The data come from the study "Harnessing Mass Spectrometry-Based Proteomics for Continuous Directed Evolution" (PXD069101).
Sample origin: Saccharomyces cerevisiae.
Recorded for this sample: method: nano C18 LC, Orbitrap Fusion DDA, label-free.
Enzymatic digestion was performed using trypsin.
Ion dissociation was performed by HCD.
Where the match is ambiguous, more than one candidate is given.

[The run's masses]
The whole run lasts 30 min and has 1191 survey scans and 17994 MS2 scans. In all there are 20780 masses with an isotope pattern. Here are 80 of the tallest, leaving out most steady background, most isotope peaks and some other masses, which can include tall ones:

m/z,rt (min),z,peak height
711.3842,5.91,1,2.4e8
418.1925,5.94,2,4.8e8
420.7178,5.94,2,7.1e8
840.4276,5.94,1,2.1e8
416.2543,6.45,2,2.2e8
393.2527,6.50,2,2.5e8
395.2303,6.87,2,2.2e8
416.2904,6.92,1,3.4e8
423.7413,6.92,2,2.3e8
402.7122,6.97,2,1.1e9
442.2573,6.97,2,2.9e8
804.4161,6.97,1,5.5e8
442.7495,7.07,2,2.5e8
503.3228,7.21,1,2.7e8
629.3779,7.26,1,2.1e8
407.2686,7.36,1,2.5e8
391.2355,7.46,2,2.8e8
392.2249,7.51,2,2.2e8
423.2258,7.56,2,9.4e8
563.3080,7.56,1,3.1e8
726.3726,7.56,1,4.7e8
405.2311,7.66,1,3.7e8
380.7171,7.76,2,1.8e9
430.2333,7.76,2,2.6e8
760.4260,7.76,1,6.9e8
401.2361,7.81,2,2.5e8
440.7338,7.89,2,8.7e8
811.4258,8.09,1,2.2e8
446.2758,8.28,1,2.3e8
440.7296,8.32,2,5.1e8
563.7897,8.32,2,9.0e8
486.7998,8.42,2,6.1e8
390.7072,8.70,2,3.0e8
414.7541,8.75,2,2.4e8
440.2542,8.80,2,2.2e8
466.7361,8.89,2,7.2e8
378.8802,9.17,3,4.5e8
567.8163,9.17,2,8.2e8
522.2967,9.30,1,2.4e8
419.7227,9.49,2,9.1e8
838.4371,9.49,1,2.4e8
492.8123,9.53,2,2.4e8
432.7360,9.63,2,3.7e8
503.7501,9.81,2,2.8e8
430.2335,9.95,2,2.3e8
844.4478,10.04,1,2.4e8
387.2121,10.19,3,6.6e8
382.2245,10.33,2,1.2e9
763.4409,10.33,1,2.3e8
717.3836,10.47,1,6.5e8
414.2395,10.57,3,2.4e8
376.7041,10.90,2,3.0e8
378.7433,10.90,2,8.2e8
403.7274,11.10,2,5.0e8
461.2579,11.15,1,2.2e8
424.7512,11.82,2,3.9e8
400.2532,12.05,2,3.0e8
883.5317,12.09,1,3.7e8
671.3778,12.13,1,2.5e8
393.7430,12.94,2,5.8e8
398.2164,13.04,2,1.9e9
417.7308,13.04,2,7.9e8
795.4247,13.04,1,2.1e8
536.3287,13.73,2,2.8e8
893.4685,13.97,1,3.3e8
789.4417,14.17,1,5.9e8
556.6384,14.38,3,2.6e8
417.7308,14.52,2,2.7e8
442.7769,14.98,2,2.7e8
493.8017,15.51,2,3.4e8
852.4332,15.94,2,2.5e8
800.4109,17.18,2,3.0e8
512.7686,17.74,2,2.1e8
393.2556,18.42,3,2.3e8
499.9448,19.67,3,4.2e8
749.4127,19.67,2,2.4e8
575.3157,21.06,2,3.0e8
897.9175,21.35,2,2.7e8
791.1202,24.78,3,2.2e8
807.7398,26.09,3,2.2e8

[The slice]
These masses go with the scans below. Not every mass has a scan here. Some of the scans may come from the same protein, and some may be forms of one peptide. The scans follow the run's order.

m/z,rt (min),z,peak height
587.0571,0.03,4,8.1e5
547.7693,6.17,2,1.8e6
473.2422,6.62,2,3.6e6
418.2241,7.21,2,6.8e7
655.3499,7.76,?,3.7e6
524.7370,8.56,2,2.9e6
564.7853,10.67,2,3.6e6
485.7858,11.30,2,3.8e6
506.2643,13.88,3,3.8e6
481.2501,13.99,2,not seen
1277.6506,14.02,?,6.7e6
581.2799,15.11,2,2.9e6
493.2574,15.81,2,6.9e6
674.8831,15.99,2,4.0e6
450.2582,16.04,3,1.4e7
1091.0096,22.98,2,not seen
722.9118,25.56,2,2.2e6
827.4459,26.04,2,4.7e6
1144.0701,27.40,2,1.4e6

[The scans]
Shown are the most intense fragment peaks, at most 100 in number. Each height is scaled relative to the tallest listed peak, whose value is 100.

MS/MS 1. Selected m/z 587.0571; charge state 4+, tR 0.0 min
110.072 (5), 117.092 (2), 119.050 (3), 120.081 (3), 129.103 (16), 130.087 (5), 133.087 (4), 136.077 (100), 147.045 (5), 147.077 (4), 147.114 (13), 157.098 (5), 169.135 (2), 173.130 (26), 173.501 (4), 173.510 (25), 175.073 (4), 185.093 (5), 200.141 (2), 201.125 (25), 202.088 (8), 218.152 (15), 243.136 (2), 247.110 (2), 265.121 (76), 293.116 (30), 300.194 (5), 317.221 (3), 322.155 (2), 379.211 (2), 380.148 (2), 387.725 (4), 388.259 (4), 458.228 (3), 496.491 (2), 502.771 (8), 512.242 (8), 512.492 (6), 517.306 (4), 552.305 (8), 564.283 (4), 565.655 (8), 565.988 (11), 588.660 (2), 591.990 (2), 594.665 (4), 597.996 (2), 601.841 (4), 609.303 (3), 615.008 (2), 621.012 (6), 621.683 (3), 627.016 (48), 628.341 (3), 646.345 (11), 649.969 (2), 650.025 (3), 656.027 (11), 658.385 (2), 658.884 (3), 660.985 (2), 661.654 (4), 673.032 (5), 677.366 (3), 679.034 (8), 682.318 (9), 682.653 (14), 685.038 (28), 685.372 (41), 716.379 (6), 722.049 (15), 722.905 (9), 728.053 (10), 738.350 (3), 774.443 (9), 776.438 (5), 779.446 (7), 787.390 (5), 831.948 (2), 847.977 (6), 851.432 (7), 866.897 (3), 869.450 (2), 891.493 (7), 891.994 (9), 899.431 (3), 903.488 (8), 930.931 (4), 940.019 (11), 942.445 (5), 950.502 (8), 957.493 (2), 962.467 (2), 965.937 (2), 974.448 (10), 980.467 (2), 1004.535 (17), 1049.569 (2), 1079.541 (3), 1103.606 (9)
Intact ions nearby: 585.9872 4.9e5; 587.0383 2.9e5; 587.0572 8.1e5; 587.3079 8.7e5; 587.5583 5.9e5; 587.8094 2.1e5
Plausible peptides: {"YESSPSHIELVVTEKEEAVAK": "99%"}
From: Large ribosomal subunit protein uL22A (RPL17A, P05740) (or a close relative)
Fragment annotation: 110.072 = Imm-H, 129.103 = y1-18, 130.087 = y1-17, 136.077 = Imm-Y, 147.077 = int SS-28, 147.114 = y1, 157.098 = int SP-28, 175.073 = int SS, 185.093 = int SP, 200.141 = y2-18, 201.125 = y2-17, 218.152 = y2, 243.136 = int IE, 265.121 = a2, 293.116 = b2, 300.194 = y3-17, 317.221 = y3, 322.155 = int PSH, 379.211 = y7-17^2, 380.148 = b3, 387.725 = y7^2, 388.259 = y4, 458.228 = int KEEA, 502.771 = y9^2, 517.306 = y5, 552.305 = y10^2, 564.283 = int PSHIE, 565.655 = y15^3, 565.988 = y15^3+i, 594.665 = y16^3, 601.841 = y11^2, 627.016 = y17^3, 628.341 = y6-18, 646.345 = y6, 656.027 = y18^3, 658.385 = y12^2, 658.884 = y12^2+i, 677.366 = int PSHIEL, 685.038 = y19^3, 685.372 = y19^3+i, 722.905 = y13^2, 728.053 = y20^3, 774.443 = y7, 779.446 = y14^2, 847.977 = y15^2, 891.493 = y16^2, 891.994 = y16^2+i, 903.488 = y8, 940.019 = y17^2, 1004.535 = y9, 1103.606 = y10

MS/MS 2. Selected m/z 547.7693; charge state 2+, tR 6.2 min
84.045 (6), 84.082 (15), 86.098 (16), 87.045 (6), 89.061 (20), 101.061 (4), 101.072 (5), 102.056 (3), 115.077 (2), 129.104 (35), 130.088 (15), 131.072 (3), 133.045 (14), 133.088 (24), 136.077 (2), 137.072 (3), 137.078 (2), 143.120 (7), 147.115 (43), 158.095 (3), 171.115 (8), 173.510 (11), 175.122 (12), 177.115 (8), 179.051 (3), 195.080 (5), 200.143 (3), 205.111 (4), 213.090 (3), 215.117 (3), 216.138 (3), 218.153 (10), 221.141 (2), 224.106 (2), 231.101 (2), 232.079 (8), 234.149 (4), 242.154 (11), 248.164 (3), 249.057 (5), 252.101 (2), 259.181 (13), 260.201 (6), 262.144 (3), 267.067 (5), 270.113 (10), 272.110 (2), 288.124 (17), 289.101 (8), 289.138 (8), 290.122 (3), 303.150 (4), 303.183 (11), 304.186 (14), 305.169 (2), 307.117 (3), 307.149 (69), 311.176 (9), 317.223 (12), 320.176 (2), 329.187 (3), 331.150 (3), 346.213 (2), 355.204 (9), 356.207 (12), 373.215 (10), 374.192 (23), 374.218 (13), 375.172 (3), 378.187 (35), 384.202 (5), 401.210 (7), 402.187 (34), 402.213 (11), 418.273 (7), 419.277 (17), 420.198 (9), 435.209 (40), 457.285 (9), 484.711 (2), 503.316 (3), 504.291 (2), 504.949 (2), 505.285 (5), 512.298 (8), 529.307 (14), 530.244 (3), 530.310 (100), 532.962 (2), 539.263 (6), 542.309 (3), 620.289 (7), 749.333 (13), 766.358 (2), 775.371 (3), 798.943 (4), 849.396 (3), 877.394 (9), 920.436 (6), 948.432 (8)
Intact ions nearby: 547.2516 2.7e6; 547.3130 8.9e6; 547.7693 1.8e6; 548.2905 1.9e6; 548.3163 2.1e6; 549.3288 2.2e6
Plausible peptides: {"YRGNEEQAK": "90%"}
From: NADP-dependent 3-hydroxy acid dehydrogenase (YMR226C, Q05016)
Fragment annotation: 84.045 = Imm-E-18, 84.082 = Imm-K-17, 101.072 = Imm-Q, 102.056 = Imm-E, 129.104 = y1-18, 130.088 = y1-17, 136.077 = Imm-Y, 147.115 = y1, 200.143 = y2-18, 218.153 = y2, 303.150 = b2-17, 320.176 = b2, 329.187 = y3-17, 346.213 = y3, 375.172 = b6^2, 539.263 = precursor-17^2, 620.289 = b5, 749.333 = b6, 775.371 = y7, 849.396 = a7, 877.394 = b7, 920.436 = a8, 948.432 = b8

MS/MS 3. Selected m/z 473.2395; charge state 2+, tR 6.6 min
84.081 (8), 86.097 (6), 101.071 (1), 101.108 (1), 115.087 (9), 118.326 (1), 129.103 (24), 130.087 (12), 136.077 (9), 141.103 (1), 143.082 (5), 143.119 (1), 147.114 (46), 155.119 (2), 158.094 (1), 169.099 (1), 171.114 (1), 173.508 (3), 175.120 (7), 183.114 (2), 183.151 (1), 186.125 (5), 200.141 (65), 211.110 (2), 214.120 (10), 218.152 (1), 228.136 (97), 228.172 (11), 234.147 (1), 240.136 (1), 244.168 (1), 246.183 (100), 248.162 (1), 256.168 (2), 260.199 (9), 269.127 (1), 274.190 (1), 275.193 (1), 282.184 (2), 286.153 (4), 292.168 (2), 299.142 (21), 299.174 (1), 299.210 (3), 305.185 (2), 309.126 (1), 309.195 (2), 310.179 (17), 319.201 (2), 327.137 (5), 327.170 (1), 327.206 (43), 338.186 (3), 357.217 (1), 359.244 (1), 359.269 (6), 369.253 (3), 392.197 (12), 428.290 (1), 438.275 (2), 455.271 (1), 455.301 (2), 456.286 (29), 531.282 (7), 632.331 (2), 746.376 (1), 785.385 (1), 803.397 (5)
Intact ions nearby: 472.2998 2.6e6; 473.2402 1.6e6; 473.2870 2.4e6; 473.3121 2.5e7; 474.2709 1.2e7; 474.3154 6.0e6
Plausible peptides: {"AAGNTPDATK": "90%"}
From: Large ribosomal subunit protein P2A (RPP2A, P05319)
Fragment annotation: 84.081 = Imm-K-17, 101.108 = Imm-K, 115.087 = a2, 129.103 = y1-18, 130.087 = y1-17, 143.082 = b2, 147.114 = y1, 248.162 = y2, 319.201 = y3, 531.282 = y5, 632.331 = y6, 746.376 = y7, 785.385 = y8-18, 803.397 = y8

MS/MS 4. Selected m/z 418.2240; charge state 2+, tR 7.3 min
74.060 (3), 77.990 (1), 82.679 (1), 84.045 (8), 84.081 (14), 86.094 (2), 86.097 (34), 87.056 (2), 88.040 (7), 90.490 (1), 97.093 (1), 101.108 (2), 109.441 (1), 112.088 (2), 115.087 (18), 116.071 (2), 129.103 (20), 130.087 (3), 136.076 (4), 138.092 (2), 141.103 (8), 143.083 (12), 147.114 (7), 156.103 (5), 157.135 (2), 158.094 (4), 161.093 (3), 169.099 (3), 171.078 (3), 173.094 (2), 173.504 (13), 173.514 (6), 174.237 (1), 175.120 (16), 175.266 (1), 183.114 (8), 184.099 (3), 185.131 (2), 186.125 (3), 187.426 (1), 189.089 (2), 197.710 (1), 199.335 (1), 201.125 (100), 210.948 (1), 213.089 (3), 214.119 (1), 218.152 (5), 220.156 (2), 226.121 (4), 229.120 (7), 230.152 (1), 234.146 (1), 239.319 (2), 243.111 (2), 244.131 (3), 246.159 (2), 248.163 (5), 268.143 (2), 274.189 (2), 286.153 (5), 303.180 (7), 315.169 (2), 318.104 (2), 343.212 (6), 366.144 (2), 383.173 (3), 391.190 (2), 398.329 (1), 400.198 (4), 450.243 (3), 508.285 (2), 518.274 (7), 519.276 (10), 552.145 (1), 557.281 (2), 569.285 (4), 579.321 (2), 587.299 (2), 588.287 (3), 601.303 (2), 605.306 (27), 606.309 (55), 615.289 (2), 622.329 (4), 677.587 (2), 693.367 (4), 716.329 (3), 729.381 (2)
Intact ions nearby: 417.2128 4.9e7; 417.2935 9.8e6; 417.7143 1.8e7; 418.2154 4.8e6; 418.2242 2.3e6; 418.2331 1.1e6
Plausible peptides: {"AAATAAMTK": "99%"}
From: Elongation factor 3A (YEF3, P16521)
Fragment annotation: 74.060 = Imm-T, 84.081 = Imm-K-17, 101.108 = Imm-K, 115.087 = a2, 129.103 = y1-18, 130.087 = y1-17, 143.083 = b2, 147.114 = y1, 186.125 = a3, 214.119 = b3, 230.152 = y2-18, 248.163 = y2, 315.169 = b4, 450.243 = y4, 588.287 = b7, 605.306 = y6-17, 622.329 = y6, 693.367 = y7

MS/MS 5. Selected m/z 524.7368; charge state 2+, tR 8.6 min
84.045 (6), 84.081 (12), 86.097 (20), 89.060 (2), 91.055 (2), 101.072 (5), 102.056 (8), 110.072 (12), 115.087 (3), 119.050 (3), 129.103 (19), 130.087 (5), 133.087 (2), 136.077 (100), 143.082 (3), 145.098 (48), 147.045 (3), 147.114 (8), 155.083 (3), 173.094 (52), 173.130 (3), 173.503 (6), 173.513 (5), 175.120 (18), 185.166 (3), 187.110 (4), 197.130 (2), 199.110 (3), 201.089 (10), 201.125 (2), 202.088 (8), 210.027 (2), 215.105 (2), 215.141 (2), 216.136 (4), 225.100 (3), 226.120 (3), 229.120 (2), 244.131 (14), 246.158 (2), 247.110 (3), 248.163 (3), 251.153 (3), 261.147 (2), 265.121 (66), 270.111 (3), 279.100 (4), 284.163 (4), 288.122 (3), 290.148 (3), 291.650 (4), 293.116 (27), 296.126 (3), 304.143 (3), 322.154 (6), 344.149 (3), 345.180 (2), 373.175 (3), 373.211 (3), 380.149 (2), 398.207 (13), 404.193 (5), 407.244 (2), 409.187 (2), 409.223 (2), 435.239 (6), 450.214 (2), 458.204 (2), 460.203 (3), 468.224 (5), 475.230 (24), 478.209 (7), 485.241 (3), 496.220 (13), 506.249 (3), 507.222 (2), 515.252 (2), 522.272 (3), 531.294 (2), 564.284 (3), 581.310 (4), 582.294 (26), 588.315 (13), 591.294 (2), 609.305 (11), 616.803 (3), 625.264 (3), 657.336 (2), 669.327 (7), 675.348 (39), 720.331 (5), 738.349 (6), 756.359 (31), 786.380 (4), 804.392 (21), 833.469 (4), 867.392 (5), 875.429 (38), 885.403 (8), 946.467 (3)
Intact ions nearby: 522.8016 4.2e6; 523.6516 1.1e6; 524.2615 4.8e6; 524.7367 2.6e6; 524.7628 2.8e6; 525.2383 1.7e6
Against scan 1, this peptide measures about 1296.74 Da lighter. The peaks in common include that scan's b2 and b3. Moved by the same mass, divided by the ion's charge: that scan's y17^2 to 291.650 (y5^2 here).
Plausible peptides: {"YESSPSHIE": "99%"}
From: Large ribosomal subunit protein uL22A (RPL17A, P05740) (or a close relative)
Fragment annotation: 84.045 = Imm-E-18, 86.097 = Imm-L/I, 102.056 = Imm-E, 110.072 = Imm-H, 136.077 = Imm-Y, 261.147 = y2, 265.121 = a2, 291.650 = y5^2, 293.116 = b2, 304.143 = int PSH-18, 322.154 = int PSH, 380.149 = b3, 398.207 = y3, 409.187 = int SPSH, 435.239 = int PSHI, 485.241 = y4, 564.284 = y5-18, 582.294 = y5, 669.327 = y6, 738.349 = y7-18, 756.359 = y7, 867.392 = y8-18, 885.403 = y8

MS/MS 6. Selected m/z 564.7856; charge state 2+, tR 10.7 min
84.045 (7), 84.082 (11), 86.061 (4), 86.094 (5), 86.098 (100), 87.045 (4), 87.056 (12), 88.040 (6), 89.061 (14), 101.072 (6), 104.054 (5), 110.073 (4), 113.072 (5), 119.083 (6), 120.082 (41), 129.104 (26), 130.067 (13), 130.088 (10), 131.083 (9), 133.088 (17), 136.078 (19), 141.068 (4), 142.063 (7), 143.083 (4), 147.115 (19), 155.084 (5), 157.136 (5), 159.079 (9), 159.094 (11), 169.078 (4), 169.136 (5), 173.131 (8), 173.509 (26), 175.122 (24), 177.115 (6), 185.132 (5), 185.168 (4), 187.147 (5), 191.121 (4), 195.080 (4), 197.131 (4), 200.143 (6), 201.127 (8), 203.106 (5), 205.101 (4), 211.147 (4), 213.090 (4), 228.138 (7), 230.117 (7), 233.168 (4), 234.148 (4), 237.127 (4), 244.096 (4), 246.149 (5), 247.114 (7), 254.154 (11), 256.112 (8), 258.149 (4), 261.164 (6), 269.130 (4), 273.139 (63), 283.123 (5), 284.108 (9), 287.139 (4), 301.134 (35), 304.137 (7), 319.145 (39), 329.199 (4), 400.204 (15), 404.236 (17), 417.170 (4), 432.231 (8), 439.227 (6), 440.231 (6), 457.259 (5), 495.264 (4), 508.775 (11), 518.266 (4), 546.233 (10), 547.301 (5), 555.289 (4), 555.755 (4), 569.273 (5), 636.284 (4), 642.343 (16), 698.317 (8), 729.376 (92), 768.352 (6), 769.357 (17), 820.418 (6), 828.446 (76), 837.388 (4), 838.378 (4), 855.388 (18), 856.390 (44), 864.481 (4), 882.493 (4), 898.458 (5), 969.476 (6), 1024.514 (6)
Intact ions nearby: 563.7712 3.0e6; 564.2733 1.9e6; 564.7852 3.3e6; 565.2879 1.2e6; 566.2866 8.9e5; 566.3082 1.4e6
Plausible peptides: {"NWVSGQGAGPR": "99%"}
From: Elongation factor 3A (YEF3, P16521)
Fragment annotation: 84.045 = Imm-Q-17, 87.056 = a1, 101.072 = Imm-Q, 159.094 = Imm-W, 175.122 = y1, 273.139 = a2, 283.123 = b2-18, 284.108 = b2-17, 301.134 = b2, 329.199 = y3, 400.204 = b3, 440.231 = y5-17, 457.259 = y5, 642.343 = y7, 729.376 = y8, 828.446 = y9

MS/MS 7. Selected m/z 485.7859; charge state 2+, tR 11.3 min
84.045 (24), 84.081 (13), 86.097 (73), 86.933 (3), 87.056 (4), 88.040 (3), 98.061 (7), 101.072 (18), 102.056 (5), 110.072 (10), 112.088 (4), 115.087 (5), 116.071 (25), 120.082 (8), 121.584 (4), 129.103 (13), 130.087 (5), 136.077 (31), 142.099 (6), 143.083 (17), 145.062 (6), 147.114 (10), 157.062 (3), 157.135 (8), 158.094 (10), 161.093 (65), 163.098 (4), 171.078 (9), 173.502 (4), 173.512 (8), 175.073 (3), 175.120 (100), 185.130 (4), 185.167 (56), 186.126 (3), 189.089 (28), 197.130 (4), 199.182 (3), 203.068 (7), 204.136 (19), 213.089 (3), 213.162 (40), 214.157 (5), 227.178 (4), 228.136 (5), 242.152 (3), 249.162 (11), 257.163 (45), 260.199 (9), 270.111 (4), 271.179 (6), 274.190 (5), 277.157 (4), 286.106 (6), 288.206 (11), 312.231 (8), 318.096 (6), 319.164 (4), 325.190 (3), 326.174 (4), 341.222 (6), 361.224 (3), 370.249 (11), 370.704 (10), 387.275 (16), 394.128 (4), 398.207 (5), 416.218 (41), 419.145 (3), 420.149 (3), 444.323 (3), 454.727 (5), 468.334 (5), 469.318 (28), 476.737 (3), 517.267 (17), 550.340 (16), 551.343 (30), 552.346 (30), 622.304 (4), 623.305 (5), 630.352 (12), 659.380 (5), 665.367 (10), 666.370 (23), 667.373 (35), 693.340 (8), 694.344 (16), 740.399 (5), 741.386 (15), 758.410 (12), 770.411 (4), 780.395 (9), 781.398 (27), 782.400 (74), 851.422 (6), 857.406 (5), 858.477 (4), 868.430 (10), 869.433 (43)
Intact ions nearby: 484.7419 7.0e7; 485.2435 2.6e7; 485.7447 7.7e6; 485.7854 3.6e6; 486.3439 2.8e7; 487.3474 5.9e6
Plausible peptides: {"LVQITPDGK": "99%"}
From: Protein transport protein SEC31 (SEC31, P38968)
Fragment annotation: 84.045 = Imm-Q-17, 84.081 = Imm-K-17, 86.097 = Imm-L/I, 88.040 = Imm-D, 101.072 = Imm-Q, 129.103 = y1-18, 130.087 = y1-17, 147.114 = y1, 185.167 = a2, 186.126 = y2-18, 204.136 = y2, 213.162 = b2, 270.111 = int PDG, 319.164 = y3, 341.222 = b3, 370.704 = y7-18^2, 398.207 = y4-18, 416.218 = y4, 517.267 = y5, 630.352 = y6, 740.399 = y7-18, 741.386 = y7-17, 758.410 = y7
Likely also present: TSDDYVLR (2+, m/z 484.74): 175.120 = y1, 189.089 = b2, 288.206 = y2, 387.275 = y3, 419.145 = b4, 550.340 = y4, 665.367 = y5, 780.395 = y6

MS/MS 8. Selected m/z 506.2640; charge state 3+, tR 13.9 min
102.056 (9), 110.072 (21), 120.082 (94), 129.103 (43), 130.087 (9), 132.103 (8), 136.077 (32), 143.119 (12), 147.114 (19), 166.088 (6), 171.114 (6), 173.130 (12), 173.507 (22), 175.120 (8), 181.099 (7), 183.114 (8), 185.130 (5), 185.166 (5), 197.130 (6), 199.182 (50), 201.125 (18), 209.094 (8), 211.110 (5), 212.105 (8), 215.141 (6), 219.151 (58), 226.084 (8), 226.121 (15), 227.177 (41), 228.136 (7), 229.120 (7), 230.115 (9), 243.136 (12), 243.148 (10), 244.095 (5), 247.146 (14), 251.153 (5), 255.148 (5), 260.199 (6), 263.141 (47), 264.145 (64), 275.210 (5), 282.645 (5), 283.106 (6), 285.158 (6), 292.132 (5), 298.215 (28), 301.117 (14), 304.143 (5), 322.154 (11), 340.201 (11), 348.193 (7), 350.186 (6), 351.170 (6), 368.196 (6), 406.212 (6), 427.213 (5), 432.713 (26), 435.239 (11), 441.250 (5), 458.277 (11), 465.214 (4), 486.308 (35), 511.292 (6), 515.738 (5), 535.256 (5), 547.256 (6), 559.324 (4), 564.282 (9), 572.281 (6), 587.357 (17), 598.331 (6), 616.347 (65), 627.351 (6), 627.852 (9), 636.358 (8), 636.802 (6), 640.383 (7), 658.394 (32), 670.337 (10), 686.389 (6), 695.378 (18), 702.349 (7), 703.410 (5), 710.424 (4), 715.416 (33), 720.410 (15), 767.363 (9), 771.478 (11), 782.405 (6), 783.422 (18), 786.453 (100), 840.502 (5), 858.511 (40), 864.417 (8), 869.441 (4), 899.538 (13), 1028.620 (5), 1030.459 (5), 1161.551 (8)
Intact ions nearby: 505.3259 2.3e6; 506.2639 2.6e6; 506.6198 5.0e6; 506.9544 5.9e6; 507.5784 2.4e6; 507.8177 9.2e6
Plausible peptides: {"INKYESSPSHIEL": "90%"}
From: Large ribosomal subunit protein uL22A (RPL17A, P05740) (or a close relative)
Fragment annotation: 102.056 = Imm-E, 110.072 = Imm-H, 132.103 = y1, 136.077 = Imm-Y, 211.110 = b2-17, 228.136 = b2, 243.136 = y2-18, 247.146 = y4-18^2, 348.193 = y6^2, 511.292 = y4, 572.281 = b10^2, 695.378 = y6, 702.349 = y12^2, 782.405 = y7, 869.441 = y8, 1161.551 = y10

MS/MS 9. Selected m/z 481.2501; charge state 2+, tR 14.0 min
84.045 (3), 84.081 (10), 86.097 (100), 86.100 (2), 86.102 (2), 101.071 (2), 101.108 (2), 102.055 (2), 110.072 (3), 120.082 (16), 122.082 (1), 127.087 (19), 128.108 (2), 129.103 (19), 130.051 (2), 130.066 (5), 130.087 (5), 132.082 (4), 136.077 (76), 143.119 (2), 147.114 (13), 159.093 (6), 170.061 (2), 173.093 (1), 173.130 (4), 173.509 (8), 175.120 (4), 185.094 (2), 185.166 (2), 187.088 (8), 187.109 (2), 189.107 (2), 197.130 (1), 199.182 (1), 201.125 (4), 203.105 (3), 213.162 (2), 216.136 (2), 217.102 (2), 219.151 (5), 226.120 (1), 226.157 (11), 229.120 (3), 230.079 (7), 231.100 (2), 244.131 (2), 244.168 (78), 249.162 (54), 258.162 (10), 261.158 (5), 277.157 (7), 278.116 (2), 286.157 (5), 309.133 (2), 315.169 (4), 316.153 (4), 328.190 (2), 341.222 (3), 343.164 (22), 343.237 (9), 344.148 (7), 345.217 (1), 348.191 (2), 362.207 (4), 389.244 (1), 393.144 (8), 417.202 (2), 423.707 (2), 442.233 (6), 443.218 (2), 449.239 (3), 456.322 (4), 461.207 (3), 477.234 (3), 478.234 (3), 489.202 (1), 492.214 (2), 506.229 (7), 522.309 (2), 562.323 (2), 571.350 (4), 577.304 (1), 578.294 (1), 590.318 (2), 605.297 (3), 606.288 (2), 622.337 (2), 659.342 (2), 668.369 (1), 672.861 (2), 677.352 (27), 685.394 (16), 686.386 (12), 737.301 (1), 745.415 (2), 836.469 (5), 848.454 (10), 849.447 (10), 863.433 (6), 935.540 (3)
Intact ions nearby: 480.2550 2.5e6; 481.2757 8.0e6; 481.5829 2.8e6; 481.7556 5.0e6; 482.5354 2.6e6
Plausible peptides: {"SELNELEK": "80%", "other": "20%"}
From: Large ribosomal subunit protein mL46 (MRPL17, P36528), if the peptide is right
Fragment annotation: 84.045 = Imm-E-18, 84.081 = Imm-K-17, 86.097 = Imm-L/I, 101.108 = Imm-K, 102.055 = Imm-E, 129.103 = y1-18, 130.087 = y1-17, 147.114 = y1, 389.244 = y3, 745.415 = y6

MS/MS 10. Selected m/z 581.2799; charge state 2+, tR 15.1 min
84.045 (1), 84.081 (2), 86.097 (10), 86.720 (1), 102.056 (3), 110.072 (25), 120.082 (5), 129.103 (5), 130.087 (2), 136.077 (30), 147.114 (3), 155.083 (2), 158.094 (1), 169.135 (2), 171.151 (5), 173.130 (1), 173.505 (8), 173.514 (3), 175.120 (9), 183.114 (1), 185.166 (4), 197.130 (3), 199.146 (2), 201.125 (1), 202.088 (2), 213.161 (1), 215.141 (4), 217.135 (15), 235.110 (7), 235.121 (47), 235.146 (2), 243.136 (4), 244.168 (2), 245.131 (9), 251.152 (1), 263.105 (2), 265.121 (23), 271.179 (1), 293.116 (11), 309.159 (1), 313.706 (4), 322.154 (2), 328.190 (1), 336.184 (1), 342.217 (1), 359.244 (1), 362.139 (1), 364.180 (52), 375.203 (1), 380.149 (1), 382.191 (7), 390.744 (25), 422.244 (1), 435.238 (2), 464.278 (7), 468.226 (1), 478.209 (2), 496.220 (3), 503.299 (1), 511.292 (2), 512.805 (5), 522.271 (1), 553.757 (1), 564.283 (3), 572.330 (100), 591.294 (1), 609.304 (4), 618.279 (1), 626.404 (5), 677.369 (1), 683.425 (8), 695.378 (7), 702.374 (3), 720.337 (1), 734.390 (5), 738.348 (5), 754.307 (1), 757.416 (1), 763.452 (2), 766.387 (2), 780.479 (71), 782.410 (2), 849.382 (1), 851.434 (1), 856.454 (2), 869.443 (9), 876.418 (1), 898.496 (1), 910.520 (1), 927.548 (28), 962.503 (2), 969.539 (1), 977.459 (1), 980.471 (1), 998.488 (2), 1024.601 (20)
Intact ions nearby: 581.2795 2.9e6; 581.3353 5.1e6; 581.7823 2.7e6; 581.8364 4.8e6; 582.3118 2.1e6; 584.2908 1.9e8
Relative to scan 5, this peptide measures about 113.09 Da heavier. Shared peaks include that scan's b2 and b3. Shifted by that mass: that scan's y3 to 511.292 (y4 here), y5 to 695.378 (y6 here), y6 to 782.410 (y7 here), y7 to 869.443 (y8 here), y8 to 998.488 (y9 here).
Plausible peptides: {"YESSPSHIEL": "85%", "other": "15%"}
From: Large ribosomal subunit protein uL22A (RPL17A, P05740) (or a close relative)
Fragment annotation: 84.045 = Imm-E-18, 86.097 = Imm-L/I, 102.056 = Imm-E, 110.072 = Imm-H, 136.077 = Imm-Y, 243.136 = y2-18, 265.121 = a2, 293.116 = b2, 362.139 = b3-18, 380.149 = b3, 511.292 = y4, 677.369 = y6-18, 695.378 = y6, 782.410 = y7, 851.434 = y8-18, 869.443 = y8, 980.471 = y9-18, 998.488 = y9

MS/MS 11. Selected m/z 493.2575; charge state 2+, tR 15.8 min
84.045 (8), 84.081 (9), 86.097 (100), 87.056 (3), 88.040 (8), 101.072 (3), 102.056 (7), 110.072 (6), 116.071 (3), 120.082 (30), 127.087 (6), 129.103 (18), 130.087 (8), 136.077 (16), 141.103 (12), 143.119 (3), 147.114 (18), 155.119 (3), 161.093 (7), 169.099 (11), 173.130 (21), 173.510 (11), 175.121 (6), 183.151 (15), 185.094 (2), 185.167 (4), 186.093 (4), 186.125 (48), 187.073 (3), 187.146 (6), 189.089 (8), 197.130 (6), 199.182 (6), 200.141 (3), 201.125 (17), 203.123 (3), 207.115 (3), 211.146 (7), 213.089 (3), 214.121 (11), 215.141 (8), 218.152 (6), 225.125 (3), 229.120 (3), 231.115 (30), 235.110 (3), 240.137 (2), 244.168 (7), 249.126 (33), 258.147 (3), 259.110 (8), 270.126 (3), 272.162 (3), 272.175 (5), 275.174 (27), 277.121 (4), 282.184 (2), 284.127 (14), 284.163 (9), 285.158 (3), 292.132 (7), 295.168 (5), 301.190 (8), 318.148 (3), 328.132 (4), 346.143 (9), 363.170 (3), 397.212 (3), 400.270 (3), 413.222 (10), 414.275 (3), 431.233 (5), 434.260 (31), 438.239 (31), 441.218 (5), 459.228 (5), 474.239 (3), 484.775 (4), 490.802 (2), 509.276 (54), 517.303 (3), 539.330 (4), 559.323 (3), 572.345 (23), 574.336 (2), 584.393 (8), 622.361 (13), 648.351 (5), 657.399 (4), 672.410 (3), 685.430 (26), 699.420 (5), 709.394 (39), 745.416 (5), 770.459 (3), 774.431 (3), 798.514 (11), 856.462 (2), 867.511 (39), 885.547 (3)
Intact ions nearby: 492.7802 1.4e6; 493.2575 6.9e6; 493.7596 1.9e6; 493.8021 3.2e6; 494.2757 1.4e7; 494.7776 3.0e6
Plausible peptides: {"EFSLAYGAK": "99%"}
From: Elongation factor 3A (YEF3, P16521) (or a close relative)
Fragment annotation: 84.045 = Imm-E-18, 84.081 = Imm-K-17, 86.097 = Imm-L/I, 102.056 = a1, 120.082 = Imm-F, 129.103 = y1-18, 130.087 = y1-17, 136.077 = Imm-Y, 147.114 = y1, 200.141 = y2-18, 201.125 = y2-17, 207.115 = int FS-28, 218.152 = y2, 235.110 = int FS, 249.126 = a2, 258.147 = y3-17, 259.110 = b2-18, 272.162 = int SLA, 275.174 = y3, 277.121 = b2, 292.132 = int AYG, 346.143 = b3-18, 363.170 = int AYGA, 438.239 = y4, 459.228 = b4-18, 509.276 = y5, 622.361 = y6, 709.394 = y7, 856.462 = y8

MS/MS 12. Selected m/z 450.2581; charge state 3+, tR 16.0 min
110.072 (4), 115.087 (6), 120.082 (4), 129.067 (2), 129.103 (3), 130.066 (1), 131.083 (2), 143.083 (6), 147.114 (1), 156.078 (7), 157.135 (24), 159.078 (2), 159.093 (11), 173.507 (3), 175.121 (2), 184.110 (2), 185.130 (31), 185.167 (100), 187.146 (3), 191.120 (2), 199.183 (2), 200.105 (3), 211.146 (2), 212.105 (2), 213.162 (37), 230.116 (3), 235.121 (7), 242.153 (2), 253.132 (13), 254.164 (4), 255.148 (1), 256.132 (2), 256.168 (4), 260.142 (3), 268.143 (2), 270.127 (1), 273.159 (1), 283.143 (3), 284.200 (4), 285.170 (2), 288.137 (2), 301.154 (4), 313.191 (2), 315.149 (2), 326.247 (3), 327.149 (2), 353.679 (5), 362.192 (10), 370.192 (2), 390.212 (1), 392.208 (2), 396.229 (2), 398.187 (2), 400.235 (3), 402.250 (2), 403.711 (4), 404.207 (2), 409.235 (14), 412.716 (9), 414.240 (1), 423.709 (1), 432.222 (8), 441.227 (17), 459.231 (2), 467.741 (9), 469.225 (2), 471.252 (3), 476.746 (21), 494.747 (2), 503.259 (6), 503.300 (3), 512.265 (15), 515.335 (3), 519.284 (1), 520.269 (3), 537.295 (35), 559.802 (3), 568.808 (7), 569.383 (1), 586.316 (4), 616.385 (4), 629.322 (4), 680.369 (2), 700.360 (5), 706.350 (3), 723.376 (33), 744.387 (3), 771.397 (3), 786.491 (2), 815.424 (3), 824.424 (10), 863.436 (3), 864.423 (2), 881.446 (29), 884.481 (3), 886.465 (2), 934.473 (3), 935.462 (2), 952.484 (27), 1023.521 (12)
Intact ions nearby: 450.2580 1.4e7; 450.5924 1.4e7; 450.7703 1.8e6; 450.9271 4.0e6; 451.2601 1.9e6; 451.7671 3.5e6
Plausible peptides: {"LVLAAGTWQRPH": "99%"}
From: Elongation factor 3A (YEF3, P16521)
Fragment annotation: 110.072 = Imm-H, 115.087 = int AA-28, 129.067 = int AG, 131.083 = int GT-28, 143.083 = int AA, 156.078 = y1, 157.135 = int LA-28, 159.078 = int GT, 159.093 = Imm-W, 185.130 = int LA, 185.167 = a2, 200.105 = int AAG, 212.105 = int AGT-18, 213.162 = b2, 230.116 = int AGT, 235.121 = y2-18, 253.132 = y2, 254.164 = int RP, 256.168 = int LAA, 260.142 = int TW-28, 270.127 = int TW-18, 284.200 = int VLA, 285.170 = int QR, 288.137 = int TW, 301.154 = int AAGT, 313.191 = int LAAG, 315.149 = int WQ, 326.247 = b3, 353.679 = y5-17^2, 362.192 = y5^2, 392.208 = y3-17, 403.711 = y6-18^2, 404.207 = y6-17^2, 409.235 = y3, 412.716 = y6^2, 432.222 = y7-18^2, 441.227 = y7^2, 467.741 = y8-18^2, 471.252 = int WQR, 476.746 = y8^2, 503.259 = y9-18^2, 512.265 = y9^2, 519.284 = y4-18, 520.269 = y4-17, 537.295 = y4, 559.802 = y10-18^2, 568.808 = y10^2, 706.350 = y5-17, 723.376 = y5, 824.424 = y6, 863.436 = y7-18, 864.423 = y7-17, 881.446 = y7, 934.473 = y8-18, 935.462 = y8-17, 952.484 = y8, 1023.521 = y9

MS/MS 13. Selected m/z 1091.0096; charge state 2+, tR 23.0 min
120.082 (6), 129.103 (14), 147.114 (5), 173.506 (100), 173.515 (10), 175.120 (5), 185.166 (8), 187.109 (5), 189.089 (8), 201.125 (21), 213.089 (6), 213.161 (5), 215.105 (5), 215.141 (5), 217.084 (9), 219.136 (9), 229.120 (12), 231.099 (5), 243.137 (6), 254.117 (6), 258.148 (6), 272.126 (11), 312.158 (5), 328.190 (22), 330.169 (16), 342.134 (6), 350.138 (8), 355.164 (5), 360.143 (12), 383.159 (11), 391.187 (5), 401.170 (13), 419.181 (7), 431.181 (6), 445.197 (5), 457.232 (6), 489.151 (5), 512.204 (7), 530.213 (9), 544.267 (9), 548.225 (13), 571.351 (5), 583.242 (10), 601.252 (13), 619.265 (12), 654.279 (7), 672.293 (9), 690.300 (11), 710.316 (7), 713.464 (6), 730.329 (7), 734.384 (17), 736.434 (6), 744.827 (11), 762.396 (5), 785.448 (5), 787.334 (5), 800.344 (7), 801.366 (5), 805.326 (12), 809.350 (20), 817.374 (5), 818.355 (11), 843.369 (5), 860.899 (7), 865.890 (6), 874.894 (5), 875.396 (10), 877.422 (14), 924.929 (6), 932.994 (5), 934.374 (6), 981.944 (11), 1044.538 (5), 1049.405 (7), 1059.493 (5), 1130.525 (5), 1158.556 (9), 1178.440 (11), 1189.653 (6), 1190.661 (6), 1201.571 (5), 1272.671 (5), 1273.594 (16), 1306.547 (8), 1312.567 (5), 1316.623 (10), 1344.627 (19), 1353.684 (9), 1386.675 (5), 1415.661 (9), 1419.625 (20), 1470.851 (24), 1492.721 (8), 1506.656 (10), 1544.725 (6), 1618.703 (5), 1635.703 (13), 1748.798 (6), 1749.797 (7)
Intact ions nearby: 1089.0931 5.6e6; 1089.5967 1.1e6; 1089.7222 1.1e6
Plausible peptides: {"TSTEEAADEDEKISEIVDIS": "99%"}
From: Acetolactate synthase small subunit, mitochondrial (ILV6, P25605)
Fragment annotation: 189.089 = b2, 201.125 = y2-18, 219.136 = y2, 272.126 = b3-18, 312.158 = int ISE-18, 328.190 = int IVD, 330.169 = int ISE, 342.134 = int TEE-18, 360.143 = int TEE, 391.187 = a4, 401.170 = b4-18, 419.181 = b4, 431.181 = int TEEA, 457.232 = int EIVD, 489.151 = int DEDE, 530.213 = b5-18, 548.225 = b5, 601.252 = b6-18, 619.265 = b6, 672.293 = b7-18, 690.300 = b7, 710.316 = b13^2, 744.827 = b14-18^2, 762.396 = y7, 805.326 = b8, 809.350 = b15-18^2, 818.355 = b15^2, 865.890 = b16-18^2, 874.894 = b16^2, 875.396 = b16^2+i, 934.374 = b9, 981.944 = b18^2, 1049.405 = b10, 1178.440 = b11, 1306.547 = b12, 1419.625 = b13, 1506.656 = b14, 1635.703 = b15, 1748.798 = b16, 1749.797 = b16+i

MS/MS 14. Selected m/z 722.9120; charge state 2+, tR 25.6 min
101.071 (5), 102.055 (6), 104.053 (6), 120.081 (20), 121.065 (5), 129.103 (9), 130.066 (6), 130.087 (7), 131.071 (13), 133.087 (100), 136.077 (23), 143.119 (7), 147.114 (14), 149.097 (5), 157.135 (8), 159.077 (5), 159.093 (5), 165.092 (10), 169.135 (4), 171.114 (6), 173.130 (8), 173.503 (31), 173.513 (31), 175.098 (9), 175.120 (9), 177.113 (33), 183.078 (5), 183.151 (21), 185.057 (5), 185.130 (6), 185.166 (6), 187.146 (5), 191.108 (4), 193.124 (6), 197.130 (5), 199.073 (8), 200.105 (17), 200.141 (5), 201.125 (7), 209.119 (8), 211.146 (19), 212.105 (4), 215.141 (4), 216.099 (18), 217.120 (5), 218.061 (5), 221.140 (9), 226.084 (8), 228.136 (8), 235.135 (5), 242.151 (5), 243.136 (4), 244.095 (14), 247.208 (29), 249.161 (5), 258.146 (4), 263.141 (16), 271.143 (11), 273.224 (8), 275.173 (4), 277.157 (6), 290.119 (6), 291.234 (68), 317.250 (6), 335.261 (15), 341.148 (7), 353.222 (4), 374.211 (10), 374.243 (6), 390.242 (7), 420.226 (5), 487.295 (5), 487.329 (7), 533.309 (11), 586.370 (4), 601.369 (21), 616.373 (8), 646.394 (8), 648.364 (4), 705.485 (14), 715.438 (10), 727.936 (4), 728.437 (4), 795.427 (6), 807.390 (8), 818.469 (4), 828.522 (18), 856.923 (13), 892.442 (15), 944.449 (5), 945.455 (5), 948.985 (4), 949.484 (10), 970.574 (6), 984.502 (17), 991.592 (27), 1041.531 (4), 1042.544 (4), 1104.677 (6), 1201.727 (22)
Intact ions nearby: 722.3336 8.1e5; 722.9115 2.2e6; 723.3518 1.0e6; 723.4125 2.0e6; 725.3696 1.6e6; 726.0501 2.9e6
Plausible peptides: {"NEPLYLVELVQK": "99%"}
From: Signal peptidase complex subunit 2 (SPC2, Q04969)
Fragment annotation: 101.071 = Imm-Q, 102.055 = Imm-E, 129.103 = y1-18, 130.087 = y1-17, 136.077 = Imm-Y, 147.114 = y1, 216.099 = a2, 226.084 = b2-18, 244.095 = b2, 258.146 = y2-17, 275.173 = y2, 341.148 = b3, 374.211 = int PLY, 374.243 = y3, 390.242 = int LYL, 487.295 = y8-18^2, 487.329 = y4, 601.369 = y10^2, 616.373 = y5, 715.438 = y6, 828.522 = y7, 991.592 = y8, 1104.677 = y9, 1201.727 = y10

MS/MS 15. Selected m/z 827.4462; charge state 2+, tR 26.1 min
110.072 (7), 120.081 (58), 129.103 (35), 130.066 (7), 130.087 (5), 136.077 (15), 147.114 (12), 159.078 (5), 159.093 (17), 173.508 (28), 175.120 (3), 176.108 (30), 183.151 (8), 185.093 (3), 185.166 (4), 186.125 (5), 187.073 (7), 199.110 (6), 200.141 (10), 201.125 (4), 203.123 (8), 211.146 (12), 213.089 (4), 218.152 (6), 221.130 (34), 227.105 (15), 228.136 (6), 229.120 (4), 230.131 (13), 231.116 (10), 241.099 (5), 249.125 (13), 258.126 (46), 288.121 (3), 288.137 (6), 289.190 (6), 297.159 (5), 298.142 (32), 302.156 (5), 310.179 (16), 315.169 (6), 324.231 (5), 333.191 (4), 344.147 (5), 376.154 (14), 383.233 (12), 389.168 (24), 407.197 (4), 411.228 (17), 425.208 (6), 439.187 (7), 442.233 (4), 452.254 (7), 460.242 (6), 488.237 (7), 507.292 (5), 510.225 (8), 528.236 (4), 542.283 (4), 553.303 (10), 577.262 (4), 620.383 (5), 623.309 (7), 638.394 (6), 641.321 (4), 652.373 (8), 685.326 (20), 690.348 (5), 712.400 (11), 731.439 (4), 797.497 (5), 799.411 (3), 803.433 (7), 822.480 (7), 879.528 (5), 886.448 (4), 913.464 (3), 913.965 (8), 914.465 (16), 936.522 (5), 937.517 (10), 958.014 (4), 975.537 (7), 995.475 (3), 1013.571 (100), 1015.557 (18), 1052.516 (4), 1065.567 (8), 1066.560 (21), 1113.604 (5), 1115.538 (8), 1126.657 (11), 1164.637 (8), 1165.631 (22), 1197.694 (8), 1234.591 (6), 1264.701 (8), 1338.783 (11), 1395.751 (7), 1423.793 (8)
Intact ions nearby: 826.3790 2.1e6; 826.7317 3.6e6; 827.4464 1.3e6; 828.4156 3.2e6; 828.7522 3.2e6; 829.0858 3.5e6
Plausible peptides: {"ETPEALPILLEDASR": "99%"}
From: Aspartate--tRNA ligase, cytoplasmic (DPS1, P04802)
Fragment annotation: 175.120 = y1, 213.089 = b2-18, 333.191 = y3, 439.187 = b4-18, 507.292 = y9^2, 510.225 = b5-18, 528.236 = b5, 577.262 = y5, 623.309 = b6-18, 641.321 = b6, 690.348 = y6, 712.400 = y13^2, 803.433 = y7, 1013.571 = y9, 1126.657 = y10, 1197.694 = y11, 1423.793 = y13

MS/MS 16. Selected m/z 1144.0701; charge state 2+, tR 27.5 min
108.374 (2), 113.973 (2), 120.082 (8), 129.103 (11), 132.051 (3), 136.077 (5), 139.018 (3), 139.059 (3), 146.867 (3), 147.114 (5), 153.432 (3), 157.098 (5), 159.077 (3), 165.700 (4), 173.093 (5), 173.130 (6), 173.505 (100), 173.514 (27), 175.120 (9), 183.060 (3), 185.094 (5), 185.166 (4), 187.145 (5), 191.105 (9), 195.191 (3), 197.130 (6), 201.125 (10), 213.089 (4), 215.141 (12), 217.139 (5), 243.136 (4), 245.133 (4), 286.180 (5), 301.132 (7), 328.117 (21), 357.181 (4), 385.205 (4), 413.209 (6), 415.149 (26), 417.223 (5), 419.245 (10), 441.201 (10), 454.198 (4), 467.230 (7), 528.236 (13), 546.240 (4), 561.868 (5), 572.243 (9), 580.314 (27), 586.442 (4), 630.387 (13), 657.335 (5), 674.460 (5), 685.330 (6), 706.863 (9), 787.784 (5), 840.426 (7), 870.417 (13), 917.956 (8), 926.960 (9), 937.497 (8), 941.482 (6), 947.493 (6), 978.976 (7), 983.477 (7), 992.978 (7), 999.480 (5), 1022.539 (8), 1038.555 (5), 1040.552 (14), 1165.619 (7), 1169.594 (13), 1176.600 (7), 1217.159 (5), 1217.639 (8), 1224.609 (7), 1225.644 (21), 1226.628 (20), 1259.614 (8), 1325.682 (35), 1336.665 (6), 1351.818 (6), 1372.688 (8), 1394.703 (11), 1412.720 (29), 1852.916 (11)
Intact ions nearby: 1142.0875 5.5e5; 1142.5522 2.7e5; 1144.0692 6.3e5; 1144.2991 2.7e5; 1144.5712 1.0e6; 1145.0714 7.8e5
Plausible peptides: {"LSLHEPYTVEGVSPDDLMLTA": "99%"}
From: Plasma membrane ATPase 1 (PMA1, P05030) (or a close relative)
Fragment annotation: 136.077 = Imm-Y, 173.093 = y2-18, 173.130 = a2, 191.105 = y2, 201.125 = b2, 286.180 = y3-18, 328.117 = int PDD, 415.149 = int SPDD, 417.223 = y4-18, 441.201 = int PDDL, 467.230 = int SLHE, 572.243 = int PDDLM, 580.314 = b5, 685.330 = int PDDLML, 706.863 = b13^2, 840.426 = b7, 870.417 = b16^2, 917.956 = b17-18^2, 926.960 = b17^2, 941.482 = b8, 983.477 = b18-18^2, 1022.539 = b9-18, 1040.552 = b9, 1169.594 = b10, 1325.682 = b12, 1394.703 = b13-18, 1412.720 = b13, 1852.916 = b17

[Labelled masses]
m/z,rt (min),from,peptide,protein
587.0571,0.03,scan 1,YESSPSHIELVVTEKEEAVAK,RPL17A (or a close relative)
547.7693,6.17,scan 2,YRGNEEQAK,YMR226C
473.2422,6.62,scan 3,AAGNTPDATK,RPP2A
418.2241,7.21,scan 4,AAATAAMTK,YEF3
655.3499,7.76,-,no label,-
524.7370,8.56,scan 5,YESSPSHIE,RPL17A (or a close relative)
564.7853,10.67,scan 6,NWVSGQGAGPR,YEF3
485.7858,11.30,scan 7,LVQITPDGK,SEC31
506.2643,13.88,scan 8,INKYESSPSHIEL,RPL17A (or a close relative)
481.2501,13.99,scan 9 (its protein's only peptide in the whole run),SELNELEK (uncertain),"MRPL17, if the peptide is right (rests on one peptide)"
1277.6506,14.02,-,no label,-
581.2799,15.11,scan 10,YESSPSHIEL,RPL17A (or a close relative)
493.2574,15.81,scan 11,EFSLAYGAK,YEF3 (or a close relative)
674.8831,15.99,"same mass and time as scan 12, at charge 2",LVLAAGTWQRPH,YEF3
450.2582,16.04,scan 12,LVLAAGTWQRPH,YEF3
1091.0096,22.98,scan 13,TSTEEAADEDEKISEIVDIS,ILV6
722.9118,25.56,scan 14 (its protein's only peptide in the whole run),NEPLYLVELVQK,SPC2 (rests on one peptide)
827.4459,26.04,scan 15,ETPEALPILLEDASR,DPS1
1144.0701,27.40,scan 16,LSLHEPYTVEGVSPDDLMLTA,PMA1 (or a close relative)

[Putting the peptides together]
- Scans 1, 5, 8 and 10: 4 peptides of Large ribosomal subunit protein uL22A (RPL17A, P05740). These scans cover residues 136-159 of its 184 residues. Each could also come from a close relative.
- Scans 4, 6, 11 and 12: 4 peptides of Elongation factor 3A (YEF3, P16521). These scans cover residues 188-196, 435-443, 905-916 and 977-987 of its 1044 residues. 1 of the peptides could also come from a close relative.